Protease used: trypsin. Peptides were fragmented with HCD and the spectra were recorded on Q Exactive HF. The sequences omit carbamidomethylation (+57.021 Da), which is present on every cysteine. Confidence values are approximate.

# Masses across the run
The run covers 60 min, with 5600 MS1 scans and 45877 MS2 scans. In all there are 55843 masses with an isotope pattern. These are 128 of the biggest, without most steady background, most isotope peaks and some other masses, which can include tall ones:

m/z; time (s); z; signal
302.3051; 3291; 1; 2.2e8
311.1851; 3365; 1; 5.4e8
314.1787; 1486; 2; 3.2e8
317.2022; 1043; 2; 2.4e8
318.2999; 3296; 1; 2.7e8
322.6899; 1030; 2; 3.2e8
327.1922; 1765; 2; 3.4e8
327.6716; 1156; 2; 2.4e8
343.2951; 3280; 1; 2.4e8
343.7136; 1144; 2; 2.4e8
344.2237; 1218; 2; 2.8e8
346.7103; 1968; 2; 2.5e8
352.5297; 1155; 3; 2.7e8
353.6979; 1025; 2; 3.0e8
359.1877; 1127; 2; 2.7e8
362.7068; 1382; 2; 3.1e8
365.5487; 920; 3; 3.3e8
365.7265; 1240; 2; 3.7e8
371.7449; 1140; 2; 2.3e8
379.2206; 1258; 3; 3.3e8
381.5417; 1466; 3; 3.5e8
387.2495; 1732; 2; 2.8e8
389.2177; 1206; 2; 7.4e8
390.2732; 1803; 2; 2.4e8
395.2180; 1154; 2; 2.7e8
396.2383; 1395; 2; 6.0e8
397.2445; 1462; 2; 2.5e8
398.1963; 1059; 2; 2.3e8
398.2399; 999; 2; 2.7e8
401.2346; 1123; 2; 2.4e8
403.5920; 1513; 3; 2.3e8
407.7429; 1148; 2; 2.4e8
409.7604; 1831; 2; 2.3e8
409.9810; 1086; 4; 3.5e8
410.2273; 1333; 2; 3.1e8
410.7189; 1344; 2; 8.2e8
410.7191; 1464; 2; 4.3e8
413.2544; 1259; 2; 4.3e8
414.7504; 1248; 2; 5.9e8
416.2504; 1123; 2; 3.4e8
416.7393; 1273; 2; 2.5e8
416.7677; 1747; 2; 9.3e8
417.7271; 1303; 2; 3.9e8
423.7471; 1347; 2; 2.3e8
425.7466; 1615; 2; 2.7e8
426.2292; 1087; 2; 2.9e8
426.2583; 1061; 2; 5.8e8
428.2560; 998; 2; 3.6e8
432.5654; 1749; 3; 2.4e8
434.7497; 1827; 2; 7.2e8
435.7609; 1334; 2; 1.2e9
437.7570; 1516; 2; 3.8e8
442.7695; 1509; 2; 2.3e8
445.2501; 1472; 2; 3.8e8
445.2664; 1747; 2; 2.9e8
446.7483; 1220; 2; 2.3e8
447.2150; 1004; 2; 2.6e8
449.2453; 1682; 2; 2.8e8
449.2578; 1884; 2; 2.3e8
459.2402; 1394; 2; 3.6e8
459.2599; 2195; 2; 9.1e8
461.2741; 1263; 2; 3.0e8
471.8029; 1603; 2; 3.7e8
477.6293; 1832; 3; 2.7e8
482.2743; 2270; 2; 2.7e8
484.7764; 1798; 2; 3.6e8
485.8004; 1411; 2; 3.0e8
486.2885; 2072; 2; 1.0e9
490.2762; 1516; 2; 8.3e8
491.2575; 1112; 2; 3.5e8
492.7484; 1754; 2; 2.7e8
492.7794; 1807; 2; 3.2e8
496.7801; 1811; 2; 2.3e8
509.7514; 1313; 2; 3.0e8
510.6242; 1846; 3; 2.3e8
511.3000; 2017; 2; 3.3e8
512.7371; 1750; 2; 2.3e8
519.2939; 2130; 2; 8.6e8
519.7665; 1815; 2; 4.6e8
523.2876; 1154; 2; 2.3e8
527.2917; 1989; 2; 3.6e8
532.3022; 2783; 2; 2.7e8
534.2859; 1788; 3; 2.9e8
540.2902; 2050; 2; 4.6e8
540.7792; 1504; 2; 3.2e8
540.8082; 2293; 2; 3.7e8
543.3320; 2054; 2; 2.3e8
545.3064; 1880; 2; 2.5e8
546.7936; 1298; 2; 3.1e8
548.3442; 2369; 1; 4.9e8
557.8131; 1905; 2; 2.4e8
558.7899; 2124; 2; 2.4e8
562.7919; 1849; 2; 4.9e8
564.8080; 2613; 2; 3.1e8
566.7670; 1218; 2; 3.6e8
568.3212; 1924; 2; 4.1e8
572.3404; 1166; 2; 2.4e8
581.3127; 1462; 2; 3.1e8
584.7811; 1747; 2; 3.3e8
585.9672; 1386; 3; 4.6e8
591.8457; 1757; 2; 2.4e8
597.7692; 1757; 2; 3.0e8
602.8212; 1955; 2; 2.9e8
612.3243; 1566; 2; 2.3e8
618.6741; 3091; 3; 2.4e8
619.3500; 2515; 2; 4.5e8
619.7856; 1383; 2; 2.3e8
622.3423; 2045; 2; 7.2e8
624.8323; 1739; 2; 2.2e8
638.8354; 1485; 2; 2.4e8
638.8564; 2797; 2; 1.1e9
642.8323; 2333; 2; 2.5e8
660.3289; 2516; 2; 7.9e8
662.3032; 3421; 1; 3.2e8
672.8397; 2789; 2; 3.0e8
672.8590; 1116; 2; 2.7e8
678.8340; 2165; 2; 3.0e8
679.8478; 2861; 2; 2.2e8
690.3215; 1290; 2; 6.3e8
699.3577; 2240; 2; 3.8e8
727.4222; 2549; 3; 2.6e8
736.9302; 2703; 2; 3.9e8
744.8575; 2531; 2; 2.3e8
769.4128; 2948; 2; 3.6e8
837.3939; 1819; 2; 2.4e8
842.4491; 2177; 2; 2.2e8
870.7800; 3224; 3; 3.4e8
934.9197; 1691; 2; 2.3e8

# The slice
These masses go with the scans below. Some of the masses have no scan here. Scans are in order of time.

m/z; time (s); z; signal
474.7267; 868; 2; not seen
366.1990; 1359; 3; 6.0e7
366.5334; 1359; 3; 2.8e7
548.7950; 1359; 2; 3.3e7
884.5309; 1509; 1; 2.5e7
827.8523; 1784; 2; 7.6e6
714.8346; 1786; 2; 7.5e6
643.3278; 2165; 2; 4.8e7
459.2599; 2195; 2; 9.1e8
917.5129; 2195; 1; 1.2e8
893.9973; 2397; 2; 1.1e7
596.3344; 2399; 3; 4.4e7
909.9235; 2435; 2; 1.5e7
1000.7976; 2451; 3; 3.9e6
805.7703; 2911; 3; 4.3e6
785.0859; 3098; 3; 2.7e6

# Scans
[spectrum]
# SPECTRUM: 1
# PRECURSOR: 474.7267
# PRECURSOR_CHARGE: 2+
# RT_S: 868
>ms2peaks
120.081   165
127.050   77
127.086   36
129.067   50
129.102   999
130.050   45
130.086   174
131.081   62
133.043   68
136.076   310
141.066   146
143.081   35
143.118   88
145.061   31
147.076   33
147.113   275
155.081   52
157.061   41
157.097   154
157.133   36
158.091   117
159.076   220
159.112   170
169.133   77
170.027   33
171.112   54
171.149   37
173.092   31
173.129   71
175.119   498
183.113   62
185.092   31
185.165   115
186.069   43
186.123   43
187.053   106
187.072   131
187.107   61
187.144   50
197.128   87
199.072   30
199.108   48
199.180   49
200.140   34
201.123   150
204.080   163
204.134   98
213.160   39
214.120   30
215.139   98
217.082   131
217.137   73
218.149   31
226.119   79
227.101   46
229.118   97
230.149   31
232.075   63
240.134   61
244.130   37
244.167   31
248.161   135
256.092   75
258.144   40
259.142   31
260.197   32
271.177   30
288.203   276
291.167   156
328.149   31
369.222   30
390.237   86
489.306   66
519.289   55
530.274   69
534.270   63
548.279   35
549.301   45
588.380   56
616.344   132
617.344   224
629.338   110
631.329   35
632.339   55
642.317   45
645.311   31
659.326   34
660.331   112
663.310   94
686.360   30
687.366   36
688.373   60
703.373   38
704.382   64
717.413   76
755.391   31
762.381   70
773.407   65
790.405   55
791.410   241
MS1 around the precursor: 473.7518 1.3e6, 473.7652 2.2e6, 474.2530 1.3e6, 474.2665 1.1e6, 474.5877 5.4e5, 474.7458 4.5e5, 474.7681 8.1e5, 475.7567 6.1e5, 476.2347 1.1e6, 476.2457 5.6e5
Likeliest peptide: GEVENCLK
ID confidence: likely
Peak identities:
  129.102 y1-H2O+
  130.086 y1-NH3+
  133.043 immonium C(cam)
  147.113 y1+
  159.076 a2+
  187.072 b2+
  258.144 a3+
  260.197 y2+
  534.270 y4+
  663.310 y5+
  762.381 y6+

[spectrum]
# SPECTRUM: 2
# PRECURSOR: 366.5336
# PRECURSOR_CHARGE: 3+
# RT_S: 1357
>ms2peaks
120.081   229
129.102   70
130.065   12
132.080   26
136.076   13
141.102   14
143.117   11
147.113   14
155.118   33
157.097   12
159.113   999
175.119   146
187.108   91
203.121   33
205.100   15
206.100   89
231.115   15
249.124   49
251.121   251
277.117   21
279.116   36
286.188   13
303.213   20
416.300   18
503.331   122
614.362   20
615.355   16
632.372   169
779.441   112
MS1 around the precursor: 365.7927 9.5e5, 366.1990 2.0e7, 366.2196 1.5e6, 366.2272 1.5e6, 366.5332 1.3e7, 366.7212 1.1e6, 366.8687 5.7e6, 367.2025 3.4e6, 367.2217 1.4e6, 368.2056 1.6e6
Likeliest peptide: SVMFESLKR selected as M+1
ID confidence: confident
Peak identities:
  120.081 immonium F
  159.113 a2+
  175.119 y1+
  187.108 b2+
  203.121 int VM-CO
  231.115 int VM
  249.124 int FE-CO
  251.121 int MF-CO
  277.117 int FE
  279.116 int MF
  286.188 y2-NH3+
  303.213 y2+
  416.300 y3+
  503.331 y4+
  614.362 y5-H2O+
  632.372 y5+
  779.441 y6+

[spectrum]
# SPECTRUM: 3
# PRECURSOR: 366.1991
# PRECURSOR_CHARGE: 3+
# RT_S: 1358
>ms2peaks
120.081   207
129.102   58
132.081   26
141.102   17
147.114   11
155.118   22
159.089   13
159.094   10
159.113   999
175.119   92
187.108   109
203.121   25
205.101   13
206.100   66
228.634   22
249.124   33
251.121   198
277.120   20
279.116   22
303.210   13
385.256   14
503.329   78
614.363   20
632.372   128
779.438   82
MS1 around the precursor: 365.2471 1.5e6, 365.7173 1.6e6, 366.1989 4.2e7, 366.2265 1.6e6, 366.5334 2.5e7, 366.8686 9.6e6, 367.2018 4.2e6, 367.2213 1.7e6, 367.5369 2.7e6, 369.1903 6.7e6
Likeliest peptide: SVMFESLKR
ID confidence: confident
Peak identities:
  120.081 immonium F
  159.113 a2+
  175.119 y1+
  187.108 b2+
  249.124 int FE-CO
  251.121 int MF-CO
  277.120 int FE
  279.116 int MF
  303.210 y2+
  503.329 y4+
  614.363 y5-H2O+
  632.372 y5+
  779.438 y6+

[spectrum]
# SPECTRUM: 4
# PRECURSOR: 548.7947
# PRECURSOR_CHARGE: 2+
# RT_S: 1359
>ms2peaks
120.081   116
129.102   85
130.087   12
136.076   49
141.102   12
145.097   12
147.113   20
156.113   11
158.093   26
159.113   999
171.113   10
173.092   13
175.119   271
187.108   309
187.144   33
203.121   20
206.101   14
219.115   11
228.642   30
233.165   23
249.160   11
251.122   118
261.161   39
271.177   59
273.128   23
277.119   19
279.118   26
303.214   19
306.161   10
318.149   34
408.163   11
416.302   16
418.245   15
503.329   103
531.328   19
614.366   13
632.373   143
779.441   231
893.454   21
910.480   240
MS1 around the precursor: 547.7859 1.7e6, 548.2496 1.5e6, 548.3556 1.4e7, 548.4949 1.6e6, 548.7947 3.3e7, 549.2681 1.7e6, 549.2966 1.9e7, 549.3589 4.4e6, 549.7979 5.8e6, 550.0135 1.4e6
The same neutral mass as scan 3, at another charge and at about the same time. Recurring here: scan 3's b2+, y1+, y2+, y4+, y5+ and y6+.
Likeliest peptide: SVMFESLKR
ID confidence: confident
Peak identities:
  120.081 immonium F
  158.093 y1-NH3+
  159.113 a2+
  175.119 y1+
  187.108 b2+
  251.122 int MF-CO
  277.119 int FE
  279.118 int MF
  303.214 y2+
  318.149 b3+
  416.302 y3+
  503.329 y4+
  614.366 y5-H2O+
  632.373 y5+
  779.441 y6+
  893.454 y7-NH3+
  910.480 y7+

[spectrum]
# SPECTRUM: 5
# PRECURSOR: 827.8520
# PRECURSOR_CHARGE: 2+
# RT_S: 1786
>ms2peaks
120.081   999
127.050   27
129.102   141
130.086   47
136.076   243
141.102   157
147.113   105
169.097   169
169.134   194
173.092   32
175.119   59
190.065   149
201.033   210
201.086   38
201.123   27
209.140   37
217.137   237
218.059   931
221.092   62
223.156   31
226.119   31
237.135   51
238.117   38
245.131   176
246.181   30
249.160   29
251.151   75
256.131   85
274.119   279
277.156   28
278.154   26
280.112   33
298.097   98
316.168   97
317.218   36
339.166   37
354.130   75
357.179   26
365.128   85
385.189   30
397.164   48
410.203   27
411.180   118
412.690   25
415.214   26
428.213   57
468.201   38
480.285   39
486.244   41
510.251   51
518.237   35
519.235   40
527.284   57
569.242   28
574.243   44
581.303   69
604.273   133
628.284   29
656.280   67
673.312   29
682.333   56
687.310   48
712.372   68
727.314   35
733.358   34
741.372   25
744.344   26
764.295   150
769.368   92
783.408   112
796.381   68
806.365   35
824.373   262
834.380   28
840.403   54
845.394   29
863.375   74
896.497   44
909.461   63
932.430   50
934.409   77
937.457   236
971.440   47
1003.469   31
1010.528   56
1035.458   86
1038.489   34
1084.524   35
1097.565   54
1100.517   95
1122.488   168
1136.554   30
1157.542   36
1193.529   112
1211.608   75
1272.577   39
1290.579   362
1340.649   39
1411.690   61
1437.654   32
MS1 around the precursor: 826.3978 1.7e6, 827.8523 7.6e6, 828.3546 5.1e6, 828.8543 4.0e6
Likeliest peptide: GCFPASTAVCHIYGD
ID confidence: confident
Peak identities:
  120.081 immonium F
  136.076 immonium Y
  141.102 int PA-CO
  169.097 int PA
  173.092 int TA
  190.065 a2+
  218.059 b2+
  221.092 int YG
  223.156 int HI-CO
  238.117 int PAS-H2O
  249.160 int IY-CO
  251.151 int HI
  256.131 int PAS
  277.156 int IY
  298.097 int CH
  316.168 int FPA
  354.130 y3+
  357.179 int PAST
  365.128 b3+
  397.164 int VCH
  411.180 int CHI
  428.213 int PASTA
  468.201 int AVCH
  510.251 int VCHI
  518.237 y9++
  527.284 int PASTAV
  574.243 int CHIY
  604.273 y5+
  863.375 y7+
  934.409 y8+
  1035.458 y9+
  1122.488 y10+
  1193.529 y11+
  1272.577 y12-H2O+
  1290.579 y12+
  1437.654 y13+

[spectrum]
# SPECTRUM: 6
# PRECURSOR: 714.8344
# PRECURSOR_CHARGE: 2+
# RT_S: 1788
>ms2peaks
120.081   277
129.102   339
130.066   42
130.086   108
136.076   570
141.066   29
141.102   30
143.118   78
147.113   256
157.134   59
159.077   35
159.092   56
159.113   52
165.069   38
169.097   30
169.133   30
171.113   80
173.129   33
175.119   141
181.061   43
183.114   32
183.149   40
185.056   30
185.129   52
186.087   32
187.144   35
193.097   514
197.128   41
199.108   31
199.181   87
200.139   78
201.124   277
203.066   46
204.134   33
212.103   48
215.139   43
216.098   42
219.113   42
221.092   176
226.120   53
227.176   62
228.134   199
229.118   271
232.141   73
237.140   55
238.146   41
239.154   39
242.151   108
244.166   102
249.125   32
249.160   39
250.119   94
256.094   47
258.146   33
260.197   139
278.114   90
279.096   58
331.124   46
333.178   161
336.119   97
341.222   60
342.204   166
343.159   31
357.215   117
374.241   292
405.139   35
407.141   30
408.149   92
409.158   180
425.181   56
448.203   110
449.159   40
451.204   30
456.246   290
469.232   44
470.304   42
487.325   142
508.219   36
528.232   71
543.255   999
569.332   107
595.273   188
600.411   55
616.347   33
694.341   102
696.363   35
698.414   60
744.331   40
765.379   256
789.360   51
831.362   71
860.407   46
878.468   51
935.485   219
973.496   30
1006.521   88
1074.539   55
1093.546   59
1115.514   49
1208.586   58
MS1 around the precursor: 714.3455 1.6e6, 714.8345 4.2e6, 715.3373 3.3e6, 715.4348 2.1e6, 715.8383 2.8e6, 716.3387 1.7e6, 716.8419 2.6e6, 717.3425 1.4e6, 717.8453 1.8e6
Likeliest peptide: GYDSAGIAVFDGEK
ID confidence: confident
Peak identities:
  120.081 immonium F
  129.102 y1-H2O+
  130.086 y1-NH3+
  136.076 immonium Y
  147.113 y1+
  193.097 a2+
  216.098 int SAG
  221.092 b2+
  242.151 int AGI
  258.146 y2-H2O+
  331.124 int DSAG
  333.178 y3+
  336.119 b3+
  405.139 b4-H2O+
  448.203 y4+
  595.273 y5+
  694.341 y6+
  765.379 y7+
  878.468 y8+
  935.485 y9+
  1006.521 y10+
  1093.546 y11+
  1208.586 y12+

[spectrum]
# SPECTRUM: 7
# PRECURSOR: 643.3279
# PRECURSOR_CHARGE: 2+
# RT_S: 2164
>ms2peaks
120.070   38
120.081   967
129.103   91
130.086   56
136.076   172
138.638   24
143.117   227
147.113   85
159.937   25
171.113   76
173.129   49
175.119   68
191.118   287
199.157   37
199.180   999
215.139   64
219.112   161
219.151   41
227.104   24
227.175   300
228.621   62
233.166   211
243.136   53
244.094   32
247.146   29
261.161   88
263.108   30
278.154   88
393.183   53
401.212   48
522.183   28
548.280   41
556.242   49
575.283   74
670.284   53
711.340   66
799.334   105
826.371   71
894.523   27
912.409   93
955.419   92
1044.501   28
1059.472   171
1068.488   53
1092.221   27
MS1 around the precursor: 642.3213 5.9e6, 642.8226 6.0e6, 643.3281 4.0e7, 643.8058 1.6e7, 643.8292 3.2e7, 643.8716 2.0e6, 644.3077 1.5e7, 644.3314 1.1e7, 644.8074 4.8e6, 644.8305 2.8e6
Likeliest peptide: IIFLENYDMK
ID confidence: confident
Peak identities:
  120.081 immonium F
  129.103 y1-H2O+
  130.086 y1-NH3+
  136.076 immonium Y
  147.113 y1+
  199.180 a2+
  215.139 int LE-CO
  227.175 b2+
  233.166 int IF-CO
  243.136 int LE
  244.094 int EN
  261.161 int IF
  278.154 y2+
  393.183 y3+
  522.183 int ENYD
  556.242 y4+
  670.284 y5+
  799.334 y6+
  912.409 y7+
  1059.472 y8+

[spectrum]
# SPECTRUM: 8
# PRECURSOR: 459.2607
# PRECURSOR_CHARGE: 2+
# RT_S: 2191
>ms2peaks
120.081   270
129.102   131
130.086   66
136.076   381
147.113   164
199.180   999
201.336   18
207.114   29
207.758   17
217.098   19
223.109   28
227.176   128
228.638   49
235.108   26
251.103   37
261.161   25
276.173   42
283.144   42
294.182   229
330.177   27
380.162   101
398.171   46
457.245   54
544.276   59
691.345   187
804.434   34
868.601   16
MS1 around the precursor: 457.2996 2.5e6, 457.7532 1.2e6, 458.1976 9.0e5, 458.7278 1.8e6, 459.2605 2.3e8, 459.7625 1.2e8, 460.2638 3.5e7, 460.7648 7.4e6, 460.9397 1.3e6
Likeliest peptide: LIFSYFK
ID confidence: confident
Peak identities:
  120.081 immonium F
  129.102 y1-H2O+
  130.086 y1-NH3+
  136.076 immonium Y
  147.113 y1+
  199.180 a2+
  207.114 int FS-CO
  217.098 int FS-H2O
  223.109 int SY-CO
  227.176 b2+
  235.108 int FS
  251.103 int SY
  261.161 int IF
  276.173 y2-H2O+
  294.182 y2+
  380.162 int FSY-H2O
  398.171 int FSY
  457.245 y3+
  544.276 y4+
  691.345 y5+
  804.434 y6+

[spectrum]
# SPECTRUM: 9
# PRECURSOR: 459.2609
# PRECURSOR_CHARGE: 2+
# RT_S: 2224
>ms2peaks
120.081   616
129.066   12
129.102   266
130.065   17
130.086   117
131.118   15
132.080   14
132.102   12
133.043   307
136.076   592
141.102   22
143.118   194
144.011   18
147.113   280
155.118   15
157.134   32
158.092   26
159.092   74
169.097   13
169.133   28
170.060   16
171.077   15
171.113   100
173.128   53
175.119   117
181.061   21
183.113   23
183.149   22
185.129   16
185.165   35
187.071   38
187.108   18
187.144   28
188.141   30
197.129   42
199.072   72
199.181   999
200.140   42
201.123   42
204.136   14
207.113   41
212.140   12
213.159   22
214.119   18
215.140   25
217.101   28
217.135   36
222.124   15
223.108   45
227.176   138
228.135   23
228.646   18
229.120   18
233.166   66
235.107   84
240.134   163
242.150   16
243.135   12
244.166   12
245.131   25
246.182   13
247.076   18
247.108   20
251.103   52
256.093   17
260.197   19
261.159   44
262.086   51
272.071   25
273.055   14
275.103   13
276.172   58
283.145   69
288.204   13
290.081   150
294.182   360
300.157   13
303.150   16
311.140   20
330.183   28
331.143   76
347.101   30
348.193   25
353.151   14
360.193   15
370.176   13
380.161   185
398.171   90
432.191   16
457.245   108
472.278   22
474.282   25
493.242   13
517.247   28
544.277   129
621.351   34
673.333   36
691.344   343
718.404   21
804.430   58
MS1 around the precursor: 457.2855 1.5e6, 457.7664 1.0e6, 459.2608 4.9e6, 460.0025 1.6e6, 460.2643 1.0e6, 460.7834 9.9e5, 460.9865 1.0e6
The same precursor as scan 8. Recurring here: that scan's b2+, y1+, y2+, y3+, y4+, y5+ and y6+.
Likeliest peptide: LIFSYFK
ID confidence: confident
Peak identities:
  120.081 immonium F
  129.102 y1-H2O+
  130.086 y1-NH3+
  136.076 immonium Y
  147.113 y1+
  199.181 a2+
  207.113 int FS-CO
  223.108 int SY-CO
  227.176 b2+
  233.166 int IF-CO
  235.107 int FS
  251.103 int SY
  261.159 int IF
  276.172 y2-H2O+
  283.145 int YF-CO
  294.182 y2+
  311.140 int YF
  330.183 int IFS-H2O
  348.193 int IFS
  380.161 int FSY-H2O
  398.171 int FSY
  457.245 y3+
  544.277 y4+
  673.333 y5-H2O+
  691.344 y5+
  804.430 y6+

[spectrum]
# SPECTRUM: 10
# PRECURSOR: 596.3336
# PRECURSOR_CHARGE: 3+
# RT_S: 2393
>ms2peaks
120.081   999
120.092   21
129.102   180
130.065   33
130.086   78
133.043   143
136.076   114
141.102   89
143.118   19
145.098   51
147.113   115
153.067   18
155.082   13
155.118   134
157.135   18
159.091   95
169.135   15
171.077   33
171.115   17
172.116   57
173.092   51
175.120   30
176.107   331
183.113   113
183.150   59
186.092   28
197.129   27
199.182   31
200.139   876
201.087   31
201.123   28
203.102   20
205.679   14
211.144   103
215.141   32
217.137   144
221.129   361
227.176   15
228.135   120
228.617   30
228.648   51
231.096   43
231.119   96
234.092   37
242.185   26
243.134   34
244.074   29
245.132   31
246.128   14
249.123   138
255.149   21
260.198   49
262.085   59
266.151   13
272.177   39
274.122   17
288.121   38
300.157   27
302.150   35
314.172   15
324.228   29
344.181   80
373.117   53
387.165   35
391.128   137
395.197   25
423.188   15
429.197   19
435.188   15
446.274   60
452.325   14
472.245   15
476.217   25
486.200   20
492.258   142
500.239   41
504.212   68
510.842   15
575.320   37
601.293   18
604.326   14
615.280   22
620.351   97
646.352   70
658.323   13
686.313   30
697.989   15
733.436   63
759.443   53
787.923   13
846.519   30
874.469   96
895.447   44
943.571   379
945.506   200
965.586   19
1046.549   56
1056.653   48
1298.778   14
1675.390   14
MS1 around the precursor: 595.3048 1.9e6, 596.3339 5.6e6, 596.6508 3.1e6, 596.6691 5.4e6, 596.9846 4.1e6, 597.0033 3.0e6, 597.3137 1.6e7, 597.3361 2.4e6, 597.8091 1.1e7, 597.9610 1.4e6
Likeliest peptide: NICTELLPLIKPYGR
ID confidence: confident
Peak identities:
  133.043 immonium C(cam)
  136.076 immonium Y
  175.120 y1+
  200.139 a2+
  228.135 b2+
  324.228 int LLP
  344.181 int TEL
  373.117 int CTE-H2O
  391.128 int CTE
  395.197 y3+
  452.325 int PLIK
  492.258 y4+
  504.212 int ICTE
  620.351 y5+
  733.436 y6+
  846.519 y7+
  943.571 y8+
  1056.653 y9+
  1298.778 y11+

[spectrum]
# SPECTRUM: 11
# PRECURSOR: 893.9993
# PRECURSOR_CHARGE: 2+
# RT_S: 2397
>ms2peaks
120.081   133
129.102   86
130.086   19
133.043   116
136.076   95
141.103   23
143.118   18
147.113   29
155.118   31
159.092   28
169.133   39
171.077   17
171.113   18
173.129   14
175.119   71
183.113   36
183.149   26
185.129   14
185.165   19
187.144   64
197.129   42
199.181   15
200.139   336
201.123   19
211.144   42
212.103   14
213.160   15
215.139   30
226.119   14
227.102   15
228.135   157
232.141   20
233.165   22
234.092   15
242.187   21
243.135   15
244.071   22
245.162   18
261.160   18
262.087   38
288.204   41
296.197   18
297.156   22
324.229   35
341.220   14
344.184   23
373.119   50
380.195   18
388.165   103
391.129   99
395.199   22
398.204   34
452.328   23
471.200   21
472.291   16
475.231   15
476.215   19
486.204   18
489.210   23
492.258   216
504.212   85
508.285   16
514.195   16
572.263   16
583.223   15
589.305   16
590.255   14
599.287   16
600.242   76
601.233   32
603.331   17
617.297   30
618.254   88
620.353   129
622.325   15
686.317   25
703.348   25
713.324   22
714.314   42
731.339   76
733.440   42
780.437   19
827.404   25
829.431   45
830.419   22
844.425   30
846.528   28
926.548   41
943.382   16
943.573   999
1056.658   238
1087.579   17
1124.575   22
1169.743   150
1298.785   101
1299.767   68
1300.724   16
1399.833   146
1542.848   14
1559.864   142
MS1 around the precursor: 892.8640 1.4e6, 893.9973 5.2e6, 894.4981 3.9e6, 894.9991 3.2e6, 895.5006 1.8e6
The same neutral mass as scan 10, in a different charge state and at about the same time. Recurring here: that scan's y1+, y4+, y5+, y6+, y7+, y8+, y9+ and y11+.
Likeliest peptide: NICTELLPLIKPYGR
ID confidence: confident
Peak identities:
  133.043 immonium C(cam)
  136.076 immonium Y
  175.119 y1+
  183.149 int LP-CO
  200.139 a2+
  211.144 int LP
  215.139 int EL-CO
  228.135 b2+
  232.141 y2+
  234.092 int CT-CO
  242.187 int IK
  243.135 int EL
  262.087 int CT
  324.229 int LLP
  344.184 int TEL
  373.119 int CTE-H2O
  388.165 b3+
  391.129 int CTE
  471.200 b4-H2O+
  472.291 y8++
  475.231 y4-NH3+
  489.210 b4+
  492.258 y4+
  504.212 int ICTE
  600.242 b5-H2O+
  601.233 b5-NH3+
  603.331 y5-NH3+
  618.254 b5+
  620.353 y5+
  703.348 a6+
  713.324 b6-H2O+
  714.314 b6-NH3+
  731.339 b6+
  733.440 y6+
  780.437 y13++
  827.404 b7-NH3+
  844.425 b7+
  846.528 y7+
  926.548 y8-NH3+
  943.573 y8+
  1056.658 y9+
  1169.743 y10+
  1298.785 y11+
  1399.833 y12+
  1542.848 y13-NH3+
  1559.864 y13+

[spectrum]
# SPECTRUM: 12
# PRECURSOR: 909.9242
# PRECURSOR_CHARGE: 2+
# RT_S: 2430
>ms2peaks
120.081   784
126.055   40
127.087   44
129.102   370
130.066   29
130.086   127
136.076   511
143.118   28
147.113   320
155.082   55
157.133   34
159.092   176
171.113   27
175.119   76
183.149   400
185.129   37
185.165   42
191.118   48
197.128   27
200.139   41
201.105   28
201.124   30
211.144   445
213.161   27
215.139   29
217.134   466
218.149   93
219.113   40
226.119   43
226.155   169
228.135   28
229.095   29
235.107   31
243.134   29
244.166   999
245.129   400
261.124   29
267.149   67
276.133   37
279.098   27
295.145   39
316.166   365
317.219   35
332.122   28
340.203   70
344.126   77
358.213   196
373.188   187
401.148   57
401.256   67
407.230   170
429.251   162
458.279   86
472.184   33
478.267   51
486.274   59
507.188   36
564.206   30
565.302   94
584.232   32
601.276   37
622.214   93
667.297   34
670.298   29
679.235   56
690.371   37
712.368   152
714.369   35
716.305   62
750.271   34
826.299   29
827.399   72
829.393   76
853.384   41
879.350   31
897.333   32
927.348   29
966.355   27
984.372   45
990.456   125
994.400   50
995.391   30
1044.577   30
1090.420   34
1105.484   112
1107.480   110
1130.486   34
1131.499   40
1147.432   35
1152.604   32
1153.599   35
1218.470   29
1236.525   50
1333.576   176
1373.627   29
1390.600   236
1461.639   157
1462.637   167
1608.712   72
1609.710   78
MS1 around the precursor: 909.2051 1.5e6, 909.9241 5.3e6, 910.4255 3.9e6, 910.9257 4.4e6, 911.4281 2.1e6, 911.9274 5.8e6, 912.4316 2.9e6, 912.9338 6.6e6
Likeliest peptide: LPFAGPMDYDFSAYPK
ID confidence: confident
Peak identities:
  120.081 immonium F
  127.087 int GP-CO
  129.102 y1-H2O+
  130.086 y1-NH3+
  136.076 immonium Y
  147.113 y1+
  155.082 int GP
  183.149 a2+
  191.118 int FA-CO
  211.144 b2+
  217.134 int PF-CO
  219.113 int FA
  226.119 int AGP
  226.155 y2-H2O+
  235.107 int FS
  244.166 y2+
  245.129 int PF
  261.124 int YP
  276.133 int FAG
  279.098 int DY
  316.166 int PFA
  340.203 b3-H2O+
  344.126 int PMD
  358.213 b3+
  373.188 int PFAG
  401.148 int GPMD
  401.256 a4+
  407.230 y3+
  429.251 b4+
  458.279 a5+
  478.267 y4+
  486.274 b5+
  507.188 int PMDY
  565.302 y5+
  622.214 int PMDYD
  667.297 y11++
  712.368 y6+
  714.369 b7+
  827.399 y7+
  829.393 b8+
  853.384 y15++
  990.456 y8+
  1105.484 y9+
  1107.480 b10+
  1236.525 y10+
  1333.576 y11+
  1390.600 y12+
  1461.639 y13+
  1462.637 y13+ isotope
  1608.712 y14+
  1609.710 y14+ isotope

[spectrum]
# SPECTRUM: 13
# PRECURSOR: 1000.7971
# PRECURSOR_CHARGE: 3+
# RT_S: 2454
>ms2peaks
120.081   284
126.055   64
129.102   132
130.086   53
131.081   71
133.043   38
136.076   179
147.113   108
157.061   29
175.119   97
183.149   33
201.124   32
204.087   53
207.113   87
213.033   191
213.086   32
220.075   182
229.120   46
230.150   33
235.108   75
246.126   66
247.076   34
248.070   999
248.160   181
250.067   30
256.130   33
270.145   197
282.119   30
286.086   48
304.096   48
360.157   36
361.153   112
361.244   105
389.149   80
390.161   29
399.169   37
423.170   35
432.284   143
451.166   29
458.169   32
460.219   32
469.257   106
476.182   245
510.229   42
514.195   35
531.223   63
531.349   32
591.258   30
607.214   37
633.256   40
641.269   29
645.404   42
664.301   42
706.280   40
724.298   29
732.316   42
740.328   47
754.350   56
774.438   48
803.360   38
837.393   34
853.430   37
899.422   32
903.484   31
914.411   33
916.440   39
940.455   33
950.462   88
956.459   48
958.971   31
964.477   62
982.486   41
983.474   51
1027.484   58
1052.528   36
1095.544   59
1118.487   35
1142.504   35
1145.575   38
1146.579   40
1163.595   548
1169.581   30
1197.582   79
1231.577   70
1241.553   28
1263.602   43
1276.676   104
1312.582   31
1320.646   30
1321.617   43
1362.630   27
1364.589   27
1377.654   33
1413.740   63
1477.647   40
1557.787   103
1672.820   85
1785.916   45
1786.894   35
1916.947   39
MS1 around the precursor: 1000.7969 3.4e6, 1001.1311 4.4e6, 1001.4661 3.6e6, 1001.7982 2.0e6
Likeliest peptide: SCIDMGFSSVMIDGSHLPYEENVALTK
ID confidence: confident
Peak identities:
  120.081 immonium F
  129.102 y1-H2O+
  130.086 y1-NH3+
  133.043 immonium C(cam)
  136.076 immonium Y
  147.113 y1+
  201.124 int ID-CO
  207.113 int FS-CO
  220.075 a2+
  229.120 int ID
  230.150 y2-H2O+
  235.108 int FS
  247.076 int DM
  248.070 b2+
  248.160 y2+
  282.119 int GSH
  304.096 int DMG
  360.157 int IDM
  361.153 b3+
  361.244 y3+
  389.149 int CID
  423.170 int MGFS
  432.284 y4+
  451.166 int DMGF
  458.169 b4-H2O+
  476.182 b4+
  531.349 y5+
  607.214 b5+
  633.256 int PYEEN
  645.404 y6+
  732.316 int PYEENV
  774.438 y7+
  903.484 y8+
  950.462 y17-NH3++
  958.971 y17++
  1095.544 y20++
  1145.575 y10-H2O+
  1146.579 y10-NH3+
  1163.595 y10+
  1197.582 y22++
  1276.676 y11+
  1413.740 y12+
  1557.787 y14+
  1672.820 y15+
  1785.916 y16+
  1916.947 y17+

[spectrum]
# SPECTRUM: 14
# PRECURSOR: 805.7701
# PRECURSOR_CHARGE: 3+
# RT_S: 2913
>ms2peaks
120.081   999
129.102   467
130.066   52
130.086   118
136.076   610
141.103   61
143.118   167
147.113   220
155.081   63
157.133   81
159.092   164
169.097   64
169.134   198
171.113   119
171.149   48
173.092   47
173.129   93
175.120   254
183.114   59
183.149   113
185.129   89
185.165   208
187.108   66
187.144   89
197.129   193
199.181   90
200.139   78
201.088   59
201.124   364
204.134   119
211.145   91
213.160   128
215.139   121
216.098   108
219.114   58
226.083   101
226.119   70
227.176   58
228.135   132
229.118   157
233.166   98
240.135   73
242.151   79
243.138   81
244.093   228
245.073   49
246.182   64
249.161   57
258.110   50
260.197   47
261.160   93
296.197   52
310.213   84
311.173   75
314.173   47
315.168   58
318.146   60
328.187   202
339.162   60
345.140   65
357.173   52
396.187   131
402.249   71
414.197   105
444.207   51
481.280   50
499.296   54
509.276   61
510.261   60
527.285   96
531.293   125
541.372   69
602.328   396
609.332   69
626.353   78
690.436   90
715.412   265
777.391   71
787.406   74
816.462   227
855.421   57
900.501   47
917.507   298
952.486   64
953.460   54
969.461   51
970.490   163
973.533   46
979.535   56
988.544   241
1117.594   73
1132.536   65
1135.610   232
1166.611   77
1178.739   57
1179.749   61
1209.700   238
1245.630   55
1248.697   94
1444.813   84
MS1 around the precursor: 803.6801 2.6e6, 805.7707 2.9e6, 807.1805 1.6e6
Likeliest peptide: ENIGIVSQEPVLFATTIAENIR selected as M+1
ID confidence: confident
Peak identities:
  120.081 immonium F
  175.120 y1+
  216.098 a2+
  226.083 b2-H2O+
  244.093 b2+
  310.213 int PVL
  314.173 int IAE
  315.168 int VSQ
  339.162 b3-H2O+
  345.140 int SQE
  357.173 b3+
  396.187 b4-H2O+
  402.249 y3+
  414.197 b4+
  444.207 int VSQE
  509.276 b5-H2O+
  510.261 b5-NH3+
  527.285 b5+
  531.293 y4+
  602.328 y5+
  609.332 b6-NH3+
  626.353 b6+
  715.412 y6+
  816.462 y7+
  917.507 y8+
  952.486 b9-H2O+
  953.460 b9-NH3+
  970.490 b9+
  988.544 y9+
  1117.594 y10-H2O+
  1135.610 y10+
  1166.611 b11+
  1248.697 y11+
  1444.813 y13+

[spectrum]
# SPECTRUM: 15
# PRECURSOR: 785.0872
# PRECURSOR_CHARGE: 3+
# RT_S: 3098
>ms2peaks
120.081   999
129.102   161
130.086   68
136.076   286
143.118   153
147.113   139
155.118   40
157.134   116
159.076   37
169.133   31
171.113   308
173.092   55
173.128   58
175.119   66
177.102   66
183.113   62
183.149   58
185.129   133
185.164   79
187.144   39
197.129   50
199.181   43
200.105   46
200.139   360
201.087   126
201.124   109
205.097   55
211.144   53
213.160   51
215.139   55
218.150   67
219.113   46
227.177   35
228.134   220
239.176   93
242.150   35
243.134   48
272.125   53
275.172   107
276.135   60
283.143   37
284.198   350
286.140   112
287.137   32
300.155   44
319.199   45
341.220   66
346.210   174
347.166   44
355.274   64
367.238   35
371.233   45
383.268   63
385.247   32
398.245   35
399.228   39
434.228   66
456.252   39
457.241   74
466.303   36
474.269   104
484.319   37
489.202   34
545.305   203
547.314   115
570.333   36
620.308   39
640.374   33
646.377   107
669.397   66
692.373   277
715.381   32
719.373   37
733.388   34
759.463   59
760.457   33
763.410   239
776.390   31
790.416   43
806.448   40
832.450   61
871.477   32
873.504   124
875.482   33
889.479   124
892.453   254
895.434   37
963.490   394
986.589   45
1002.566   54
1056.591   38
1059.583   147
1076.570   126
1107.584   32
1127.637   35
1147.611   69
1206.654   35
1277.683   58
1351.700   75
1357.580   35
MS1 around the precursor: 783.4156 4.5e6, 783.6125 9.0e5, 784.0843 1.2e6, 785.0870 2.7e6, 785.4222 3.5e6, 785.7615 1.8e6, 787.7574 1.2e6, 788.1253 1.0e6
Likeliest peptide: NILGLEYFSAEEINLVLDTAK selected as M+1
ID confidence: confident
Peak identities:
  120.081 immonium F
  129.102 y1-H2O+
  130.086 y1-NH3+
  136.076 immonium Y
  147.113 y1+
  200.139 a2+
  201.124 y2-NH3+
  218.150 y2+
  228.134 b2+
  284.198 int ILG
  300.155 int GLE
  319.199 y3+
  341.220 b3+
  371.233 y7-H2O++
  398.245 b4+
  434.228 y4+
  547.314 y5+
  640.374 b6+
  646.377 y6+
  759.463 y7+
  873.504 y8+
  986.589 y9+

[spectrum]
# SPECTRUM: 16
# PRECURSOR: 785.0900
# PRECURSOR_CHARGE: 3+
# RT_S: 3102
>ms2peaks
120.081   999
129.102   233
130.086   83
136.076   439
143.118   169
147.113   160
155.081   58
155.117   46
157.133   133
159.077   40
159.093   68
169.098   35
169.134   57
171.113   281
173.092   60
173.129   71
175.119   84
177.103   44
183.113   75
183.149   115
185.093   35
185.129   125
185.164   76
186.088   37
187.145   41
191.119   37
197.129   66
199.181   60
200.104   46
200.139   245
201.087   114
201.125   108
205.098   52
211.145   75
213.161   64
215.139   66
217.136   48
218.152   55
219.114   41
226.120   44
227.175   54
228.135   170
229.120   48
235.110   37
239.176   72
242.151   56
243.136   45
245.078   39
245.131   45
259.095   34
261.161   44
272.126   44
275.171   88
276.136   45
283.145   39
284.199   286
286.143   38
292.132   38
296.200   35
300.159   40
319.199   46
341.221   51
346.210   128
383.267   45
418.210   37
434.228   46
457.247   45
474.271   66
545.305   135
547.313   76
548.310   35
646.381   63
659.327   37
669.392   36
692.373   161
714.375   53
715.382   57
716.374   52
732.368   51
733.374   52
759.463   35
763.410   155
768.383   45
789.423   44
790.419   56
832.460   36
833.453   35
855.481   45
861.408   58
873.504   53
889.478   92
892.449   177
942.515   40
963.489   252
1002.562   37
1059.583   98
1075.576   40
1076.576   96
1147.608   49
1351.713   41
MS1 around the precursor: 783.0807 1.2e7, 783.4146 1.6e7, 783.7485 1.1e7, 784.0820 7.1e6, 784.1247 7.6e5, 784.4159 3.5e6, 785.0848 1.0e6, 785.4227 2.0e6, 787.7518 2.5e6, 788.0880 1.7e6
Likeliest peptide: NILGLEYFSAEEINLVLDTAK selected as M+1
ID confidence: probable
Peak identities:
  120.081 immonium F
  129.102 y1-H2O+
  130.086 y1-NH3+
  136.076 immonium Y
  147.113 y1+
  200.139 a2+
  201.125 y2-NH3+
  218.152 y2+
  228.135 b2+
  284.199 int ILG
  300.159 int GLE
  319.199 y3+
  341.221 b3+
  434.228 y4+
  547.313 y5+
  646.381 y6+
  759.463 y7+
  855.481 y8-H2O+
  873.504 y8+

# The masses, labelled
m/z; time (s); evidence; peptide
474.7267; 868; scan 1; GEVENCLK (uncertain)
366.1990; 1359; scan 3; SVMFESLKR
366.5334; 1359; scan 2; SVMFESLKR selected as M+1
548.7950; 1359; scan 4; SVMFESLKR
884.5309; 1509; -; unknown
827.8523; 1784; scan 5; GCFPASTAVCHIYGD
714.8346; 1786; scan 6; GYDSAGIAVFDGEK
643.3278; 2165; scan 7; IIFLENYDMK
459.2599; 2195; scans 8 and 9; LIFSYFK
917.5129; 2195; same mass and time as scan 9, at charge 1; LIFSYFK
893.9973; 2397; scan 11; NICTELLPLIKPYGR
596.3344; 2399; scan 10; NICTELLPLIKPYGR
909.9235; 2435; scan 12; LPFAGPMDYDFSAYPK
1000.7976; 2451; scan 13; SCIDMGFSSVMIDGSHLPYEENVALTK
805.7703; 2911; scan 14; ENIGIVSQEPVLFATTIAENIR selected as M+1
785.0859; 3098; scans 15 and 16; NILGLEYFSAEEINLVLDTAK selected as M+1